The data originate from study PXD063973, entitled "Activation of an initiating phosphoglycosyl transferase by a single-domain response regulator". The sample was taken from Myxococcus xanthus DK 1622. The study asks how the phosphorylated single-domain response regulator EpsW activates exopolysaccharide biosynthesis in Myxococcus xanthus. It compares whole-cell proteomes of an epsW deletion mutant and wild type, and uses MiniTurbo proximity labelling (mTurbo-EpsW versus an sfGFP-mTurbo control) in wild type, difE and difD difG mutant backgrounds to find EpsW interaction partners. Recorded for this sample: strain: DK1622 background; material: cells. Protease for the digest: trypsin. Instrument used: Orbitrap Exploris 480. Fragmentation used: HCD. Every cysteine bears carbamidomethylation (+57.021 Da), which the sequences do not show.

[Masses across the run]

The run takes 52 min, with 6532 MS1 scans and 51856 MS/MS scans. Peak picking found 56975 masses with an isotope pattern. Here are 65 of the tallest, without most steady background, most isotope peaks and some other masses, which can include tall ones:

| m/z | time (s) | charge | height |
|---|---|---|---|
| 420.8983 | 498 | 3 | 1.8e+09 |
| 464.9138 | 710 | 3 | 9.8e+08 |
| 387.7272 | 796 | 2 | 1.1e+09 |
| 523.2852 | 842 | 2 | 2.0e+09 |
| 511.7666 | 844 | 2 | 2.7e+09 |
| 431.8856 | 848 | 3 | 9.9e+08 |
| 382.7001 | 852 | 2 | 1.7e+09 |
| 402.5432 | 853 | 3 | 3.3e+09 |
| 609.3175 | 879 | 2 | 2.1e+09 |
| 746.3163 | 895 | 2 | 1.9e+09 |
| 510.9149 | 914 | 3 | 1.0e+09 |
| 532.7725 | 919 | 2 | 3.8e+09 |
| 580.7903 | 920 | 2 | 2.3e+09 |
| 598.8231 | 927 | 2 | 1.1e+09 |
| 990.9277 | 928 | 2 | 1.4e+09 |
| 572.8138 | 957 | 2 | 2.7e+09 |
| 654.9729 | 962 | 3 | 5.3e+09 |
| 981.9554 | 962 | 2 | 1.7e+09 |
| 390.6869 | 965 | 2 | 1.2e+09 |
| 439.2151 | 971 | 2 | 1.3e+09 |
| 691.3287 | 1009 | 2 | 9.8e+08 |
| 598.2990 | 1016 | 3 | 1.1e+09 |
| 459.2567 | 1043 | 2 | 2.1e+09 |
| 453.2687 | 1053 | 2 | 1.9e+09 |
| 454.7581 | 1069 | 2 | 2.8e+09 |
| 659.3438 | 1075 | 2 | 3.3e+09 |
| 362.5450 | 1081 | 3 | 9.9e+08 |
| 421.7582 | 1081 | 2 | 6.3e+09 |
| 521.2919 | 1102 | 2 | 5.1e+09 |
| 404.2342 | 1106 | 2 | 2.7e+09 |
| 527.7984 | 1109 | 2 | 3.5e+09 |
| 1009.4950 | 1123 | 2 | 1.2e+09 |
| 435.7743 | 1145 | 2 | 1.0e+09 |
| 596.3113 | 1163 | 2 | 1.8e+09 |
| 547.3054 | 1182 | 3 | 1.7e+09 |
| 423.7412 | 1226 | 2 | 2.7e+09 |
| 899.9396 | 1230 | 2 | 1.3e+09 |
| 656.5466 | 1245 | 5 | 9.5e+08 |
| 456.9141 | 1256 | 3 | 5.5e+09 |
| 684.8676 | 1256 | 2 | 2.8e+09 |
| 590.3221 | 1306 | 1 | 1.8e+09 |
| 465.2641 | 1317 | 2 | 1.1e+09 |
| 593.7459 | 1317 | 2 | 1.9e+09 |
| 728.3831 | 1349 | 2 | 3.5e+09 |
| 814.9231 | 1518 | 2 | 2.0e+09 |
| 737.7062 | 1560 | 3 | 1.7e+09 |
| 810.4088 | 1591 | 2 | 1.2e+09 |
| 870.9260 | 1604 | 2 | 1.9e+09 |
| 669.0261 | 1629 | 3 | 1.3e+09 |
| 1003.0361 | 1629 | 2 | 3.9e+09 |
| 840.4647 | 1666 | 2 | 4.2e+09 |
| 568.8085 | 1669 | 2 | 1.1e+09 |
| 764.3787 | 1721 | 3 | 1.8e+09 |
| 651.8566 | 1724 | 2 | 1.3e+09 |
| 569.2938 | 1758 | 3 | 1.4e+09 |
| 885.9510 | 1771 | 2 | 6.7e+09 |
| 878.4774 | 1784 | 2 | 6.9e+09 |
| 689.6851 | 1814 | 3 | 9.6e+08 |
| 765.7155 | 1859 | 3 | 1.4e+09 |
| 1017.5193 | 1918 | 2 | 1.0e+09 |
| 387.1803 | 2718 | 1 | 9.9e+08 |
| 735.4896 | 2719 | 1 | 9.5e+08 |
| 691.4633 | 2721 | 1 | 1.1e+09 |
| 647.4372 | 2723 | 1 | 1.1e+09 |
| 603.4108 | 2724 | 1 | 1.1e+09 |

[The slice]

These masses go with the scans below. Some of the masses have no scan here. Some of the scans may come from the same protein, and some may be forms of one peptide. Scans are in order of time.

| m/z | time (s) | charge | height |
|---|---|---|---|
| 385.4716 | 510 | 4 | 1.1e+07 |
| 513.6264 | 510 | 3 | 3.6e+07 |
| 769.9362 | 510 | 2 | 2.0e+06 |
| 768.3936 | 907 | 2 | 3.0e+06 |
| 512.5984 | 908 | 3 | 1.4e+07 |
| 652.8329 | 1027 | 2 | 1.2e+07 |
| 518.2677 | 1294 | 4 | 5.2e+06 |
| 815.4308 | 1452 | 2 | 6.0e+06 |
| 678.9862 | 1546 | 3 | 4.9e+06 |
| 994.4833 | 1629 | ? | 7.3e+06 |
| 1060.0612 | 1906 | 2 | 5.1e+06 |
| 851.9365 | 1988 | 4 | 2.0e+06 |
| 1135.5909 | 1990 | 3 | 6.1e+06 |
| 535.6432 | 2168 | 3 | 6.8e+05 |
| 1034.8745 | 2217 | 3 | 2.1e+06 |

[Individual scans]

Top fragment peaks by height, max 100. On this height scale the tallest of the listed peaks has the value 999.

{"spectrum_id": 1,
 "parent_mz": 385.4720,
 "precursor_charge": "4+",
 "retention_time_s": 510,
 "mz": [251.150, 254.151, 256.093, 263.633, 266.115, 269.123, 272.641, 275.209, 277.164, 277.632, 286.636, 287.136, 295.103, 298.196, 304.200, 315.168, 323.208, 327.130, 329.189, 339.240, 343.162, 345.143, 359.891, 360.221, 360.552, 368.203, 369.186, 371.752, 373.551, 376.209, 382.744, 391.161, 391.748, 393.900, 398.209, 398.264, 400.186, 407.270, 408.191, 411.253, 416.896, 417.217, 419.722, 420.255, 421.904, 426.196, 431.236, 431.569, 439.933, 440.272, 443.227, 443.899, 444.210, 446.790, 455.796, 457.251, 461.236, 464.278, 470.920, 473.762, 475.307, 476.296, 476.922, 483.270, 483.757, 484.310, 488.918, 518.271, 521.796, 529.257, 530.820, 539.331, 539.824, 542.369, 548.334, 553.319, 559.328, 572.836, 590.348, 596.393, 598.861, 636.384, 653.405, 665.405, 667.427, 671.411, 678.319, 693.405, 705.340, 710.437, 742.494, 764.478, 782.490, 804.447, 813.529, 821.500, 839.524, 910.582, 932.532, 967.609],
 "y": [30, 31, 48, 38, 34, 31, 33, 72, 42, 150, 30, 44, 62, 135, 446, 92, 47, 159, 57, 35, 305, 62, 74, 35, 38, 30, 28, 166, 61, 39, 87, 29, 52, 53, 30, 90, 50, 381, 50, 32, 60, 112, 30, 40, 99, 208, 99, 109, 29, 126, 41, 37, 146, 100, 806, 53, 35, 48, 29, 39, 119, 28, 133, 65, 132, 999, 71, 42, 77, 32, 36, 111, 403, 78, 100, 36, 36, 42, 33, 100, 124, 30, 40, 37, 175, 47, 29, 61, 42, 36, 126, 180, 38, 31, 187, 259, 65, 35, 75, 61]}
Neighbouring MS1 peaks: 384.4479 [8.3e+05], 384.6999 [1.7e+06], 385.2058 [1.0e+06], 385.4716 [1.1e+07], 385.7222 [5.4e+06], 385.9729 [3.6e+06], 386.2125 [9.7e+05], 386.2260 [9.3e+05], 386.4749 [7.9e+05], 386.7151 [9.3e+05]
ID: DGAVTQGPATRPLKK - 99%
Protein: Iron-sulfur cluster-binding protein, Rieske family (MXAN_7381, Q1CVT5)
Peak assignments: TQG-H2O internal (269.123), y2 (275.209), TQG internal (287.136), y8^3 (304.200), a4 (315.168), y9^3 (323.208), PLK internal (339.240), b4 (343.162), y6^2 (371.752), y7-H2O^2 (398.264), y7^2 (407.270), b5-H2O (426.196), b5 (444.210), y8-H2O^2 (446.790), y8^2 (455.796), y9^2 (484.310), y10-H2O^2 (539.331), y10-NH3^2 (539.824), y10^2 (548.334), y11-NH3^2 (590.348), y11^2 (598.861), PATRPL internal (636.384), y6 (742.494), y7 (813.529), y8 (910.582), y9 (967.609)

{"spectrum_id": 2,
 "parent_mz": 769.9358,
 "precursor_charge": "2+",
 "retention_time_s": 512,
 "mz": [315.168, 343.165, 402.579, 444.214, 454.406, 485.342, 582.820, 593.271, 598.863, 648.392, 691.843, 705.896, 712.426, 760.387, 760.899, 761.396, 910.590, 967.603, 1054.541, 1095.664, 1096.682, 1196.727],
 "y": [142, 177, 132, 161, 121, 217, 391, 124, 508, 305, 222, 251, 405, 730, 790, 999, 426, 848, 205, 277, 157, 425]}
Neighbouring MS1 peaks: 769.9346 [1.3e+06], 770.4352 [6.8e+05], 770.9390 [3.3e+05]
Same neutral mass as scan 1, in a different charge state and at about the same time. Shared peaks include that scan's b4, b5, y8, y9 and y11^2.
ID: DGAVTQGPATRPLKK - 99%
Protein: Iron-sulfur cluster-binding protein, Rieske family (MXAN_7381, Q1CVT5)
Peak assignments: a4 (315.168), b4 (343.165), b5 (444.214), y4 (485.342), y11^2 (598.863), y12^2 (648.392), y14^2 (712.426), y8 (910.590), y9 (967.603), b11 (1054.541), y10 (1095.664), y11 (1196.727)

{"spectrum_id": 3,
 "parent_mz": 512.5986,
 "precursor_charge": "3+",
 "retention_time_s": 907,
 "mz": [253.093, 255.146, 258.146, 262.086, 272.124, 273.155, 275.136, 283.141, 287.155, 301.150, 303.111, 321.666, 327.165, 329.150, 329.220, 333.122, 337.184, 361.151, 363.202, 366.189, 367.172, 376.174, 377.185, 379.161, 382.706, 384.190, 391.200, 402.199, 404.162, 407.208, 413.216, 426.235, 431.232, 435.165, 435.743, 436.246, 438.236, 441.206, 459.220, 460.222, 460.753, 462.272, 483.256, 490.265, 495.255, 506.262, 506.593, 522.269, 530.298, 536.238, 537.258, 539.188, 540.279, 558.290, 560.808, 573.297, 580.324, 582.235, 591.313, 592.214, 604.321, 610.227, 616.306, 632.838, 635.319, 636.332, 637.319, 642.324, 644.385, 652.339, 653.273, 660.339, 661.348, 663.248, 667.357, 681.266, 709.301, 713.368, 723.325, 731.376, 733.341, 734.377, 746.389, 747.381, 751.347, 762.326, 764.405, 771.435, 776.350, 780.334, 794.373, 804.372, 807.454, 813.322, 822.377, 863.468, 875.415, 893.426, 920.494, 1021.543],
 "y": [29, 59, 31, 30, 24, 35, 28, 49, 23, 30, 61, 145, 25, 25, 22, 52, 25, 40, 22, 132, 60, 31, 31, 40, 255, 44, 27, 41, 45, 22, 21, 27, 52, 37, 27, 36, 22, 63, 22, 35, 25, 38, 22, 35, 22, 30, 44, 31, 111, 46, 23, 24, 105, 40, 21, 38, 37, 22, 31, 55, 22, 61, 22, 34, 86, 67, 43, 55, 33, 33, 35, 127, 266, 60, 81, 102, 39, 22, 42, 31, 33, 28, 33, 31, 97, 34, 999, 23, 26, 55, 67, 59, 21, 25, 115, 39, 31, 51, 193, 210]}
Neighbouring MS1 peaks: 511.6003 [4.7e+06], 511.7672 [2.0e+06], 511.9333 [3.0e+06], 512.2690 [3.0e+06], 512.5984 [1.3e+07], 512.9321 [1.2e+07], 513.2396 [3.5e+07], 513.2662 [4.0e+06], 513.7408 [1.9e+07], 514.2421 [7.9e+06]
ID: DVGGSVTGVPSGYGKR - 99%
Protein: Iron-sulfur cluster-binding protein, Rieske family (MXAN_7381, Q1CVT5)
Peak assignments: VTG internal (258.146), b3 (272.124), a4 (301.150), b4 (329.150), y7^2 (382.706), y9^2 (460.753), precursor-H2O^3 (506.593), y11^2 (560.808), y5 (580.324), y12^2 (604.321), y13^2 (632.838), y14-H2O^2 (652.339), y14^2 (661.348), y6 (667.357), y7-H2O (746.389), y7-NH3 (747.381), y7 (764.405), y8 (863.468), y9 (920.494), y10 (1021.543)

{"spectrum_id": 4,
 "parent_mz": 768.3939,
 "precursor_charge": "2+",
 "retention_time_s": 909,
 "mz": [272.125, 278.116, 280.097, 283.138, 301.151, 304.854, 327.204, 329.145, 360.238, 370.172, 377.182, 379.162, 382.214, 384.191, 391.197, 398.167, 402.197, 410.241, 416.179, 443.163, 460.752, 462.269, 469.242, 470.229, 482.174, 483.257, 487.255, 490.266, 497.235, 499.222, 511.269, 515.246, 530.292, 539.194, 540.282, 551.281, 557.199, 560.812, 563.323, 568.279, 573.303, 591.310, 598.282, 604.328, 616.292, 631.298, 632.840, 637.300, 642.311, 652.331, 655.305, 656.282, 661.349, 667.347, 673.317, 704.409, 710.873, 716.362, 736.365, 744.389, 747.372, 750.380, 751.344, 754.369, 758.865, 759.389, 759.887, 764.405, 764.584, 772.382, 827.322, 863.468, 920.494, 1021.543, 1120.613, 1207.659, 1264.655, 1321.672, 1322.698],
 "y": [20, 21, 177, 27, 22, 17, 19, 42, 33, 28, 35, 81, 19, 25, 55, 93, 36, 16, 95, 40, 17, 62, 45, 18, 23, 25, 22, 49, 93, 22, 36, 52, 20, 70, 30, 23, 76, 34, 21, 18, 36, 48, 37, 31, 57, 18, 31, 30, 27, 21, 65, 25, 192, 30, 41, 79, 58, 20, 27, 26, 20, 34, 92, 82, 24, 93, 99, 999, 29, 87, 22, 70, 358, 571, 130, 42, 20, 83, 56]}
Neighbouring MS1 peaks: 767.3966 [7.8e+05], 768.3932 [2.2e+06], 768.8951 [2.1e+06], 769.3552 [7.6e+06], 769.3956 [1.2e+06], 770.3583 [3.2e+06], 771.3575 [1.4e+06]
The same neutral mass as scan 3, at another charge and at about the same time. Recurring here: scan 3's y8, y9, y9^2, y10, y11^2, y12^2, y13^2 and y14^2.
ID: DVGGSVTGVPSGYGKR - 99%
Protein: Iron-sulfur cluster-binding protein, Rieske family (MXAN_7381, Q1CVT5)
Peak assignments: b3 (272.125), GYG internal (278.116), a4 (301.151), b4 (329.145), y3 (360.238), b5-H2O (398.167), b5 (416.179), y9^2 (460.752), a6 (487.255), b6-H2O (497.235), y10^2 (511.269), b6 (515.246), y11^2 (560.812), b7-H2O (598.282), y12^2 (604.328), b7 (616.292), y13^2 (632.840), y14-H2O^2 (652.331), b8-H2O (655.305), y14^2 (661.349), y6 (667.347), b8 (673.317), y15^2 (710.873), a9 (744.389), y7-NH3 (747.372), b9-H2O (754.369), precursor-H2O^2 (759.389), precursor-NH3^2 (759.887), y7 (764.405), b9 (772.382), y8 (863.468), y9 (920.494), y10 (1021.543), y11 (1120.613), y12 (1207.659), y13 (1264.655), y14 (1321.672)

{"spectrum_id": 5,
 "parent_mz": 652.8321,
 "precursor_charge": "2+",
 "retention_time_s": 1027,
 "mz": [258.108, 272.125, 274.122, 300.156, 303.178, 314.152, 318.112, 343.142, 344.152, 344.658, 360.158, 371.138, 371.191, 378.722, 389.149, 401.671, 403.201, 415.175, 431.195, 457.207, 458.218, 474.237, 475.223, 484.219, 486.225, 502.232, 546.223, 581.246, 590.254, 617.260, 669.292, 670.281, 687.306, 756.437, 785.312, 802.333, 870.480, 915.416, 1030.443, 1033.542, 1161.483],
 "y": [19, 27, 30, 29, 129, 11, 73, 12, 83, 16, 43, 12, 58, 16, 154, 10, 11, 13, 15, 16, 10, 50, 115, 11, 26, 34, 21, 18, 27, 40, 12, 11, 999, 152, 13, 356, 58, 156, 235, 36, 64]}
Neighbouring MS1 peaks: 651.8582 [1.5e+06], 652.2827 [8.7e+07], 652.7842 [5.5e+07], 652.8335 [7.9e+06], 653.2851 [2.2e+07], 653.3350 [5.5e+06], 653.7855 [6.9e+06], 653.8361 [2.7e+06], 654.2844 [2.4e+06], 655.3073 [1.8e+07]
ID: AAEYNPNTGVLR - 65%
Protein: Iron-sulfur cluster-binding protein, Rieske family (MXAN_7381, Q1CVT5), if the peptide is right
Peak assignments: b3 (272.125), y7^2 (378.722), y7 (756.437), y8 (870.480), y9 (1033.542)

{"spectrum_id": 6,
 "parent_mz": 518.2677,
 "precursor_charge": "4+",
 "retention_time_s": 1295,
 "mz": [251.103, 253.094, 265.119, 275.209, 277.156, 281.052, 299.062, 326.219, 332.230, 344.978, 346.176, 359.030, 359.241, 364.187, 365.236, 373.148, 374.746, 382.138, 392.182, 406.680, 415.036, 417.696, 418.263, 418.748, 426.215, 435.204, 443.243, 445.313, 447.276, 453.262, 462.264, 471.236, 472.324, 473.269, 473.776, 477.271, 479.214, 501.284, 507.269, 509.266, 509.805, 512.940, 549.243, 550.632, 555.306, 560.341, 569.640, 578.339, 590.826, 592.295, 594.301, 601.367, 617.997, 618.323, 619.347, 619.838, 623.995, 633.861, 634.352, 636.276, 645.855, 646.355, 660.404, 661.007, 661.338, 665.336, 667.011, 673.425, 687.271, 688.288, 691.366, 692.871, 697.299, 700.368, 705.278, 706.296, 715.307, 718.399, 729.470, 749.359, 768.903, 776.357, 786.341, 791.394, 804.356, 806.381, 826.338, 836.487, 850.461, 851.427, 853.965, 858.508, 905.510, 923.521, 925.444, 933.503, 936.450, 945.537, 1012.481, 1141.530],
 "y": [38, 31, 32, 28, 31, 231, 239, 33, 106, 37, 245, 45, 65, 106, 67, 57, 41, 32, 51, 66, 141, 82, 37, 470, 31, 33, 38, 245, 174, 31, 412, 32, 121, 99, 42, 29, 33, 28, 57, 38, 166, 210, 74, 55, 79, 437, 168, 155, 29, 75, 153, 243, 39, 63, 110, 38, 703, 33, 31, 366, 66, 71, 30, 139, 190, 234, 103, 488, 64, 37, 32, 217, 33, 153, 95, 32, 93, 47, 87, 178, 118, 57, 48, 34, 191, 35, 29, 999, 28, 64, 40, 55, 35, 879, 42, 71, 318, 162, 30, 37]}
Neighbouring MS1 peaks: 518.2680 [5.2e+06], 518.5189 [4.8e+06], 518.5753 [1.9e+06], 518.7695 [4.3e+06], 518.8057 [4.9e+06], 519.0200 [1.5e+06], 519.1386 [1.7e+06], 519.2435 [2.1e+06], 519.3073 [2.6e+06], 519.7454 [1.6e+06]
ID: AEYGLHDEPISEKELLAR - 50% or AEYGLHDEPISEKEILAR - 50%
Protein: Phosphoribosylaminoimidazole-succinocarboxamide synthase (purC, Q1DAL4)
Peak assignments for the first candidate: y3 (359.241), y6^2 (365.236), HDE internal (382.138), YGLH internal (471.236), y4 (472.324), y8^2 (473.269), y13^3 (512.940), y14^3 (550.632), y15^3 (569.640), y10^2 (578.339), y5 (601.367), y16^3 (623.995), y11-H2O^2 (633.861), y11-NH3^2 (634.352), y17^3 (667.011), y12-H2O^2 (691.366), y12^2 (700.368), y6 (729.470), y13^2 (768.903), b7 (786.341), y15^2 (853.965), y7 (858.508), y8 (945.537)
Probable second peptide in the scan: KNEMDSVISNMER (3+, m/z 518.24): y3 (435.204), y4 (549.243), y5 (636.276), y6 (749.359), b7 (804.356)

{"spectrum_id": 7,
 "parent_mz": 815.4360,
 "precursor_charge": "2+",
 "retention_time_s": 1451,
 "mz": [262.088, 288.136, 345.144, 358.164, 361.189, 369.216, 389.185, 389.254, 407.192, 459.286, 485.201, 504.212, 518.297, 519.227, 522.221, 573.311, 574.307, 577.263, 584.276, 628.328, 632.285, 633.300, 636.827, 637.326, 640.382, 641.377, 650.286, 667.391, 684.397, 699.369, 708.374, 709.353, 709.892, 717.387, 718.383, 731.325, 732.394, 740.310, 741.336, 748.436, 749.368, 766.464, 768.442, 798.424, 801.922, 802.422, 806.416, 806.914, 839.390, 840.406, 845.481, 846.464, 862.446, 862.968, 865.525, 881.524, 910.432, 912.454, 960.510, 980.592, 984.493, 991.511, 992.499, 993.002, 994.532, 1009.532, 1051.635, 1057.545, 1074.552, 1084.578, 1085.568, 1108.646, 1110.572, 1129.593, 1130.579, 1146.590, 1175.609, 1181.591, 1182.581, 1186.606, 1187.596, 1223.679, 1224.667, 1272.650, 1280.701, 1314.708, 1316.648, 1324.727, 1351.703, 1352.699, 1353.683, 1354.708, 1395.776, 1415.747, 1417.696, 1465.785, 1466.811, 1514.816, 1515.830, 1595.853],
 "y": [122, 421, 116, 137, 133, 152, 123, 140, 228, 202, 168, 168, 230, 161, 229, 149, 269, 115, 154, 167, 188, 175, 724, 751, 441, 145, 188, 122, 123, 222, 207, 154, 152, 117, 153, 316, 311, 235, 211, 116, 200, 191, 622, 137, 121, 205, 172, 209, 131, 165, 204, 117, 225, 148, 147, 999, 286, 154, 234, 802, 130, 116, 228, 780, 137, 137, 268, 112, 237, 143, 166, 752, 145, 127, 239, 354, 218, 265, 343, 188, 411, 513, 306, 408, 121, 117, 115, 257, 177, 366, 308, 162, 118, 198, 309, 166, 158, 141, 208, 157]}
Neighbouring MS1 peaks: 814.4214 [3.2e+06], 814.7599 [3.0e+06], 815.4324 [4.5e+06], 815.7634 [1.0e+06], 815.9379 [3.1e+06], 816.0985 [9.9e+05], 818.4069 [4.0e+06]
ID: FSATDGAVLQRPATVP - 99%
Protein: Iron-sulfur cluster-binding protein, Rieske family (MXAN_7381, Q1CVT5)
Peak assignments: b3-H2O (288.136), ATDG internal (345.144), y4-H2O (369.216), b4-H2O (389.185), b4 (407.192), b5-H2O (504.212), b5 (522.221), y6 (640.382), b7 (650.286), b14-H2O^2 (699.369), b14^2 (708.374), b8-H2O (731.325), y7 (768.442), precursor-H2O^2 (806.416), precursor-NH3^2 (806.914), b9 (862.446), y8 (881.524), y9 (980.592), y10 (1051.635), y11 (1108.646), b11-NH3 (1129.593), b11 (1146.590), y12 (1223.679), b13 (1314.708), y13 (1324.727), y14 (1395.776), b14 (1415.747), y15-NH3 (1465.785), b15 (1514.816), b15+i (1515.830)

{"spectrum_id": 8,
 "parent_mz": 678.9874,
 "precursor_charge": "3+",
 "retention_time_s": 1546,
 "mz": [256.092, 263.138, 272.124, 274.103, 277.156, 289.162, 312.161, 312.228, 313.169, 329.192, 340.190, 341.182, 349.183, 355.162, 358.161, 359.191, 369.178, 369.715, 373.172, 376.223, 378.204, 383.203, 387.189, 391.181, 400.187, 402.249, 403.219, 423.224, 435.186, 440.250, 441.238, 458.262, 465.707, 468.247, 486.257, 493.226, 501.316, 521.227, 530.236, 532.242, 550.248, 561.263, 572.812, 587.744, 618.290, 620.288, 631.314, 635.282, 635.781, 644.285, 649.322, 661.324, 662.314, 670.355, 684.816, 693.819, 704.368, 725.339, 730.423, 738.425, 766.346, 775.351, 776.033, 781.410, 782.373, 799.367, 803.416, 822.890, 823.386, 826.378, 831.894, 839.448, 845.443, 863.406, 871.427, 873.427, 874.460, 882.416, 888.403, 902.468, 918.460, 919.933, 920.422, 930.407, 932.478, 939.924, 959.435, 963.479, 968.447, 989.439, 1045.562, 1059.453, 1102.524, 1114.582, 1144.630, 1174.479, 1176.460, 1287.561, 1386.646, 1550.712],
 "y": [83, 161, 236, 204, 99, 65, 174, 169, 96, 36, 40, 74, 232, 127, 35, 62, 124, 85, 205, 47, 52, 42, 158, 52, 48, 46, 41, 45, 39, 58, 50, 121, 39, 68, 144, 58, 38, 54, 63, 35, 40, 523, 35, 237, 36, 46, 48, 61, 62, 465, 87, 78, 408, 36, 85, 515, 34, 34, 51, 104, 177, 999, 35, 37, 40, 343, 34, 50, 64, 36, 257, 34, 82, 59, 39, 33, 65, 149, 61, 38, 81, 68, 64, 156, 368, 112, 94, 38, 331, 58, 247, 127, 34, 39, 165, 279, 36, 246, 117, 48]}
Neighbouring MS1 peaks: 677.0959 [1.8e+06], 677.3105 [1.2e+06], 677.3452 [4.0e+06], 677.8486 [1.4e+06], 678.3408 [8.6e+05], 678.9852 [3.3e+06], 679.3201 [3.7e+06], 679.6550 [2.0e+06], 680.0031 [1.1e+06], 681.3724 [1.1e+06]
ID: VGDTLYVIDEMHTPDSSR - 99%
Protein: Phosphoribosylaminoimidazole-succinocarboxamide synthase (purC, Q1DAL4)
Peak assignments: GDT-H2O internal (256.092), YV internal (263.138), b3 (272.124), GDT internal (274.103), LY internal (277.156), y3 (349.183), b4-H2O (355.162), IDE internal (358.161), b4 (373.172), LYV internal (376.223), TLY internal (378.204), GDTL internal (387.189), y7-H2O^2 (391.181), y7^2 (400.187), a5 (458.262), y8^2 (465.707), b5-H2O (468.247), b5 (486.257), DTLY internal (493.226), y9-H2O^2 (521.227), y9^2 (530.236), y5 (561.263), y10^2 (587.744), b6-H2O (631.314), y11-H2O^2 (635.282), y11-H2O^2+i (635.781), y11^2 (644.285), b6 (649.322), y6 (662.314), y12-H2O^2 (684.816), y12^2 (693.819), y13-H2O^2 (766.346), y13^2 (775.351), y7 (799.367), y14-H2O^2 (822.890), y14-NH3^2 (823.386), y14^2 (831.894), y15^2 (882.416), y8 (930.407), y16^2 (939.924), y17-H2O^2 (959.435), y17^2 (968.447), y9 (1059.453), y10 (1174.479), y11 (1287.561), y12 (1386.646)

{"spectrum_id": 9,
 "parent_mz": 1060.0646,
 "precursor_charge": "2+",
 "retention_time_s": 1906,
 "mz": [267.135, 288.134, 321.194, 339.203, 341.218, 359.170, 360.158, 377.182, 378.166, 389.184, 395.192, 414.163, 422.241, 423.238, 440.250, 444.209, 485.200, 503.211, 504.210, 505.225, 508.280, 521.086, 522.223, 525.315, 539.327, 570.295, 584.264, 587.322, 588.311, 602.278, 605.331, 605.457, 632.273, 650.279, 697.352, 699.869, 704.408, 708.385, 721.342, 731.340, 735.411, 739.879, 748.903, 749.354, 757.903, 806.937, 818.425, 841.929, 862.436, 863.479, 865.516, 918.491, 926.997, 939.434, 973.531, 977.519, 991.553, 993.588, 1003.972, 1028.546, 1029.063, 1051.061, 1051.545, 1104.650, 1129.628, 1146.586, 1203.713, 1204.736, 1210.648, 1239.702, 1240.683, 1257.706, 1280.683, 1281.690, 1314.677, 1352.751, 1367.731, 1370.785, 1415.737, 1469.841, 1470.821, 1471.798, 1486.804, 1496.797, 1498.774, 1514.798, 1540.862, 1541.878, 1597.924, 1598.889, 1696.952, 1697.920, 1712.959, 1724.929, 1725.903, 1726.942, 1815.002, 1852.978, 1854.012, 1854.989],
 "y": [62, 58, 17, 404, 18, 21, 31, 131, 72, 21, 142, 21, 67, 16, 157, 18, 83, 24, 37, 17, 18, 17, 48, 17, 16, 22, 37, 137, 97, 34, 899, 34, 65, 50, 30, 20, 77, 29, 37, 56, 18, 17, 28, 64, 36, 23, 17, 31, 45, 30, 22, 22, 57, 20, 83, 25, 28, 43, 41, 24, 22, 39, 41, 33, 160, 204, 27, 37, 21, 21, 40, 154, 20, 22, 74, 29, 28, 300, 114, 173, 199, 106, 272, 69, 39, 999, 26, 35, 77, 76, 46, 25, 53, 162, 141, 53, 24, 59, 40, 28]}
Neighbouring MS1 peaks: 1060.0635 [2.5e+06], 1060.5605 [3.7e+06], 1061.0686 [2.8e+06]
Compared with scan 7, this peptide measures about 489.26 Da heavier. Recurring here: that scan's b5, b7, b9, b11, b14 and b15. Shifted by that mass: scan 7's y6 to 1129.628 (y10 here), y7 to 1257.706 (y11 here), y8 to 1370.785 (y12 here), y9 to 1469.841 (y13 here), y10 to 1540.862 (y14 here).
ID: FSATDGAVLQRPATVPLQTF - 99%
Protein: Iron-sulfur cluster-binding protein, Rieske family (MXAN_7381, Q1CVT5)
Peak assignments: y2 (267.135), b3-H2O (288.134), PLQ internal (339.203), VLQ internal (341.218), y3-H2O (377.182), y3-NH3 (378.166), b4-H2O (389.184), y3 (395.192), PLQT internal (440.250), b5-H2O (504.210), y4 (508.280), b5 (522.223), y5-H2O (587.322), y5-NH3 (588.311), y5 (605.331), b7-H2O (632.273), b7 (650.279), y6 (704.408), b8-H2O (731.340), b15-H2O^2 (748.903), b8 (749.354), b15^2 (757.903), b9 (862.436), b18-NH3^2 (918.491), b18^2 (926.997), y9 (973.531), b19^2 (977.519), precursor-H2O^2 (1051.061), precursor-NH3^2 (1051.545), y10 (1129.628), b11 (1146.586), y11-H2O (1239.702), y11-NH3 (1240.683), y11 (1257.706), b13 (1314.677), y12-H2O (1352.751), y12 (1370.785), b14 (1415.737), y13 (1469.841), a15 (1486.804), b15-H2O (1496.797), b15 (1514.798), y14 (1540.862), y15 (1597.924), y16 (1712.959), b17 (1724.929), b18 (1852.978)

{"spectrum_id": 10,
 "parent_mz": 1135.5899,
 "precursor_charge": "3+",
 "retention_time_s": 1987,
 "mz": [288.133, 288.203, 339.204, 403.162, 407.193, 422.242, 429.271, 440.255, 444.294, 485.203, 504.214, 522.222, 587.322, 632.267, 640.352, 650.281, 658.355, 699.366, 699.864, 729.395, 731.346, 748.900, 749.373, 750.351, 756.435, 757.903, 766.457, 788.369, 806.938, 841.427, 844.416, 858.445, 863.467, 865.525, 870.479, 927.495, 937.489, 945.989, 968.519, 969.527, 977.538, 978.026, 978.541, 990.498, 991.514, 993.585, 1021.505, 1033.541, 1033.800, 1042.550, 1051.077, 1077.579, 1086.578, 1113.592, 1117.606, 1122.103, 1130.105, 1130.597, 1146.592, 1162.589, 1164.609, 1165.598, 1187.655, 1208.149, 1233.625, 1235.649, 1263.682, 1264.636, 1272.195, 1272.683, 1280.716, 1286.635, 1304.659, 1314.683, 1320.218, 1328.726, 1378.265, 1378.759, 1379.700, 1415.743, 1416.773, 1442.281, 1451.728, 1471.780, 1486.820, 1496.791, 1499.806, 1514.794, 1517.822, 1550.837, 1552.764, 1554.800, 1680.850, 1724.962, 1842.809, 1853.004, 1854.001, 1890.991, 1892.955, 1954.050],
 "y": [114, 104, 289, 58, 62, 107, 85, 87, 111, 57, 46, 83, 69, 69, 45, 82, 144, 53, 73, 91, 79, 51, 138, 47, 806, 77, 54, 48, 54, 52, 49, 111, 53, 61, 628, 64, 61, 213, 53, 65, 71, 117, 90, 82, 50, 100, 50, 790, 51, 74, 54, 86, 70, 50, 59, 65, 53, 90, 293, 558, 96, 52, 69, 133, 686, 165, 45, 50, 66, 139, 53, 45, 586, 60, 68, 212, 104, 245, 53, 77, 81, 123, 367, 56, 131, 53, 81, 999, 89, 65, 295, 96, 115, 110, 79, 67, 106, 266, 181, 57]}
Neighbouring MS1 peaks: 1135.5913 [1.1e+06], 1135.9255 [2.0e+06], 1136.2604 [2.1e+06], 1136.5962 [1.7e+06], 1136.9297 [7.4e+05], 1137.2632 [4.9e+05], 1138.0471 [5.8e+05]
Against scan 9, this peptide measures about 1285.63 Da heavier. Recurring here: scan 9's b11, b13, b14, b15, b15^2, b17, b18 and b19^2. Moved by the same mass: that scan's y2 to 1552.764 (y14 here), y3 to 1680.850 (y15 here), y5 to 1890.991 (y17 here).
ID: FSATDGAVLQRPATVPLQTFAAEYNPNTGVLR - 99%
Protein: Iron-sulfur cluster-binding protein, Rieske family (MXAN_7381, Q1CVT5)
Peak assignments: b3-H2O (288.133), y2 (288.203), PLQ internal (339.204), b4 (407.193), PLQT internal (440.255), y4 (444.294), b5-H2O (504.214), b5 (522.222), PLQTF internal (587.322), b7-H2O (632.267), b7 (650.281), PLQTFA internal (658.355), b14-H2O^2 (699.366), b14-NH3^2 (699.864), b8-H2O (731.346), b15-H2O^2 (748.900), y7 (756.435), b15^2 (757.903), b9-H2O (844.416), y8 (870.479), y17-NH3^2 (937.489), y17^2 (945.989), b19-H2O^2 (968.519), b19^2 (977.538), b10 (990.498), y9 (1033.541), b20-NH3^2 (1042.550), b20^2 (1051.077), b21-H2O^2 (1077.579), b21^2 (1086.578), b22-NH3^2 (1113.592), b22^2 (1122.103), y21^2 (1130.105), y21^2+i (1130.597), b11 (1146.592), y10 (1162.589), y22^2 (1208.149), y11 (1233.625), y23-NH3^2 (1263.682), y23^2 (1272.195), y12-H2O (1286.635), y12 (1304.659), b13 (1314.683), y24-NH3^2 (1320.218), y24^2 (1328.726), y25^2 (1378.265), y25^2+i (1378.759), b14 (1415.743), y27^2 (1442.281), y13 (1451.728), b15-H2O (1496.791), y28^2 (1499.806), b15 (1514.794), y14 (1552.764), y15 (1680.850), b17 (1724.962), b18 (1853.004), b18+i (1854.001), y17 (1890.991), b19 (1954.050)

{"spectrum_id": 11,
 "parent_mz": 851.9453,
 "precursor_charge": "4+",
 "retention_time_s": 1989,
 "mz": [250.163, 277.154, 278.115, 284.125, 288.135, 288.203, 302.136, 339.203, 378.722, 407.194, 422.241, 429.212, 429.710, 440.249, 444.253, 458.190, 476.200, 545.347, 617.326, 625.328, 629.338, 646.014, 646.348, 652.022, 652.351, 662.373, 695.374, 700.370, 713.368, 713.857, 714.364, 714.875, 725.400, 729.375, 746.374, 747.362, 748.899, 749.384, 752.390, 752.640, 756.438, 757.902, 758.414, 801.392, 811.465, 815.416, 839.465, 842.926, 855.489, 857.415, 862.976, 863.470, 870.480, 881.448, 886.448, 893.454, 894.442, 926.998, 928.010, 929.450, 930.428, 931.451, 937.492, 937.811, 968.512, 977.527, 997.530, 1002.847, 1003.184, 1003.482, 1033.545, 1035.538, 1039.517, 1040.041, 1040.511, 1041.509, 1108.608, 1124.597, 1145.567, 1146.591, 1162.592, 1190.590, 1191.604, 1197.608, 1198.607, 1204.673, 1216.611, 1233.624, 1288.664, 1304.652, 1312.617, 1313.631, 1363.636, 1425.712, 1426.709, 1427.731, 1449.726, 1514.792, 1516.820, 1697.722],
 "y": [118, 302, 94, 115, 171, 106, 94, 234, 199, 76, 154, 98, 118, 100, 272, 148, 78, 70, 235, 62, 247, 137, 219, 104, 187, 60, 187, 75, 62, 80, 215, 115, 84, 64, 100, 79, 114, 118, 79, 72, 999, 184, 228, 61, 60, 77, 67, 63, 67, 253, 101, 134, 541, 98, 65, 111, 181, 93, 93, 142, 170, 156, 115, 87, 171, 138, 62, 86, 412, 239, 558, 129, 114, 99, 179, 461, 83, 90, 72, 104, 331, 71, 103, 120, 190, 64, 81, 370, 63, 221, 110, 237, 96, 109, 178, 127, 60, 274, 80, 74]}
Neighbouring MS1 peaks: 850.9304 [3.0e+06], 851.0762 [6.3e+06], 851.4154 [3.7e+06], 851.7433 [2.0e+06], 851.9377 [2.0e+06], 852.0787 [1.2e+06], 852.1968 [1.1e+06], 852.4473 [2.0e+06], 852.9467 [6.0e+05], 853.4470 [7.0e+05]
The same neutral mass as scan 10, at another charge and at about the same time. Recurring here: that scan's b19^2, y2, y7, y8, y9, y10, y11 and y12.
ID: FSATDGAVLQRPATVPLQTFAAEYNPNTGVLR - 90%
Protein: Iron-sulfur cluster-binding protein, Rieske family (MXAN_7381, Q1CVT5)
Peak assignments: b3-H2O (288.135), y2 (288.203), PLQ internal (339.203), y7^2 (378.722), b4 (407.194), PLQT internal (440.249), y5 (545.347), b15-H2O^2 (748.899), b15-NH3^2 (749.384), y7 (756.438), b15^2 (757.902), b17^2 (862.976), b17^2+i (863.470), y8 (870.480), b18^2 (926.998), b19-H2O^2 (968.512), b19^2 (977.527), y9 (1033.545), y10-NH3 (1145.567), b11 (1146.591), y10 (1162.592), y11-NH3 (1216.611), y11 (1233.624), y12 (1304.652), b15 (1514.792)
Probable second peptide in the scan: SGTTEPFDVGQLEFIDNAGQPATR (3+, m/z 850.74): b5 (476.200), y6 (629.338), y7 (700.370), y9 (929.450)

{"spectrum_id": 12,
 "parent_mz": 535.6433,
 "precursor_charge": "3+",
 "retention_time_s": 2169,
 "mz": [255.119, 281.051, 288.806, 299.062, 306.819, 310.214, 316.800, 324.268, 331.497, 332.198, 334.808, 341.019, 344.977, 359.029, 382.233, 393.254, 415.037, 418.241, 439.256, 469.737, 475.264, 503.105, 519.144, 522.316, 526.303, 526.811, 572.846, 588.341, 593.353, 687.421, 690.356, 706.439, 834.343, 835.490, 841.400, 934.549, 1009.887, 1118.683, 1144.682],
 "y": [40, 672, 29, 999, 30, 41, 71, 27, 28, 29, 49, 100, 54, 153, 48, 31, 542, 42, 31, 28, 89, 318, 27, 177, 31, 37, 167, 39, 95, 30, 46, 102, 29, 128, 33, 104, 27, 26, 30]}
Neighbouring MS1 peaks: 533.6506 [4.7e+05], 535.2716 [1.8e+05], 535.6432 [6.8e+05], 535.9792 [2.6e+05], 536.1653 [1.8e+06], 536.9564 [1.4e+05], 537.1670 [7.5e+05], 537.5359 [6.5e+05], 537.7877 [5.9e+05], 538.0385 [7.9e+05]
ID: FALEPLVELAPHLR - 99%
Protein: 2-amino-4-hydroxy-6-hydroxymethyldihydropteridine pyrophosphokinase (folK, Q1CZW1)
Peak assignments: b3 (332.198), y7^2 (418.241), y4 (522.316), y10^2 (572.846), y5 (593.353), y6 (706.439), y8 (934.549), y10 (1144.682)

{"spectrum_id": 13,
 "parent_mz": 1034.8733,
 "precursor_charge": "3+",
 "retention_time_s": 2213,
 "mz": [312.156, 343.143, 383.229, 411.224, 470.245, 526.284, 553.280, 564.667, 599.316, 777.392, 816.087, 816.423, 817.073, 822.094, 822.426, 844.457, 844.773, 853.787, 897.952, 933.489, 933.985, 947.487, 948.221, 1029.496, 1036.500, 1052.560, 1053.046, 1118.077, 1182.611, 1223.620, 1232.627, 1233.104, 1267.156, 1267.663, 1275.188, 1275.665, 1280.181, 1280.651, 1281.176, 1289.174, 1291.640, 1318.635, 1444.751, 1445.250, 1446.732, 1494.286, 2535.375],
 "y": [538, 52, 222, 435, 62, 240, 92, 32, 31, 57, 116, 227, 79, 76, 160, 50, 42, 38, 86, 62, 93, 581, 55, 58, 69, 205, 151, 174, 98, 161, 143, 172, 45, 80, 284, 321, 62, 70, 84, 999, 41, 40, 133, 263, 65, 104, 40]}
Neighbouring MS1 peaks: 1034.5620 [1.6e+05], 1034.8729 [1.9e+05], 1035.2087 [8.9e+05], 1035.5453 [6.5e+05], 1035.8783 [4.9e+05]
ID: SGGAEGGRPALMRPTDLQVPLMQTIPVDVP - 90%
Protein: Uncharacterized protein (MXAN_7271, Q1CW39)
Peak assignments: y3-H2O (312.156), y4-H2O (411.224), PLMQ internal (470.245), y5 (526.284), b18^2 (897.952), b19^2 (947.487), b21^2 (1052.560), b22^2 (1118.077), b24-H2O^2 (1223.620), b24^2 (1232.627), b25-H2O^2 (1280.181), b25-NH3^2 (1280.651), b25^2 (1289.174), b28^2 (1444.751), b28^2+i (1445.250), b29^2 (1494.286)

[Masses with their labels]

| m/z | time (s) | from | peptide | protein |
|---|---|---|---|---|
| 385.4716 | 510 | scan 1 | DGAVTQGPATRPLKK | Iron-sulfur cluster-binding protein, Rieske family (Q1CVT5) |
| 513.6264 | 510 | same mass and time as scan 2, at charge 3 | DGAVTQGPATRPLKK | Iron-sulfur cluster-binding protein, Rieske family (Q1CVT5) |
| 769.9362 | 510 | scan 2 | DGAVTQGPATRPLKK | Iron-sulfur cluster-binding protein, Rieske family (Q1CVT5) |
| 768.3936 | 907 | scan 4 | DVGGSVTGVPSGYGKR | Iron-sulfur cluster-binding protein, Rieske family (Q1CVT5) |
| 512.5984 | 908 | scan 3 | DVGGSVTGVPSGYGKR | Iron-sulfur cluster-binding protein, Rieske family (Q1CVT5) |
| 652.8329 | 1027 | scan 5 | AAEYNPNTGVLR (uncertain) | Iron-sulfur cluster-binding protein, Rieske family (Q1CVT5), if the peptide is right |
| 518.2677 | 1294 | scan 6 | AEYGLHDEPISEKELLAR (I or L uncertain) | purC |
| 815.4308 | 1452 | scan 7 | FSATDGAVLQRPATVP | Iron-sulfur cluster-binding protein, Rieske family (Q1CVT5) |
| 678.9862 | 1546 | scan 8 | VGDTLYVIDEMHTPDSSR | purC |
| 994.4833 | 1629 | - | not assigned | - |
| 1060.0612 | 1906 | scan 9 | FSATDGAVLQRPATVPLQTF | Iron-sulfur cluster-binding protein, Rieske family (Q1CVT5) |
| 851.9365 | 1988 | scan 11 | FSATDGAVLQRPATVPLQTFAAEYNPNTGVLR | Iron-sulfur cluster-binding protein, Rieske family (Q1CVT5) |
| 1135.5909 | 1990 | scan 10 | FSATDGAVLQRPATVPLQTFAAEYNPNTGVLR | Iron-sulfur cluster-binding protein, Rieske family (Q1CVT5) |
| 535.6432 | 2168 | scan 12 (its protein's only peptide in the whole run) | FALEPLVELAPHLR | folK (rests on one peptide) |
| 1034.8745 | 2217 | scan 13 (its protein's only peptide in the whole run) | SGGAEGGRPALMRPTDLQVPLMQTIPVDVP | Uncharacterized protein (Q1CW39) (rests on one peptide) |

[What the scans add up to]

- Scans 1, 2, 3, 4, 7, 9, 10 and 11: 5 peptides of Iron-sulfur cluster-binding protein, Rieske family (MXAN_7381, Q1CVT5). These scans cover residues 120-151, 181-196 and 242-256 of its 272 residues. Scan 5 may belong here too.
- Scans 6 and 8: 2 peptides of Phosphoribosylaminoimidazole-succinocarboxamide synthase (purC, Q1DAL4). These scans cover residues 152-169 and 212-229 of its 319 residues.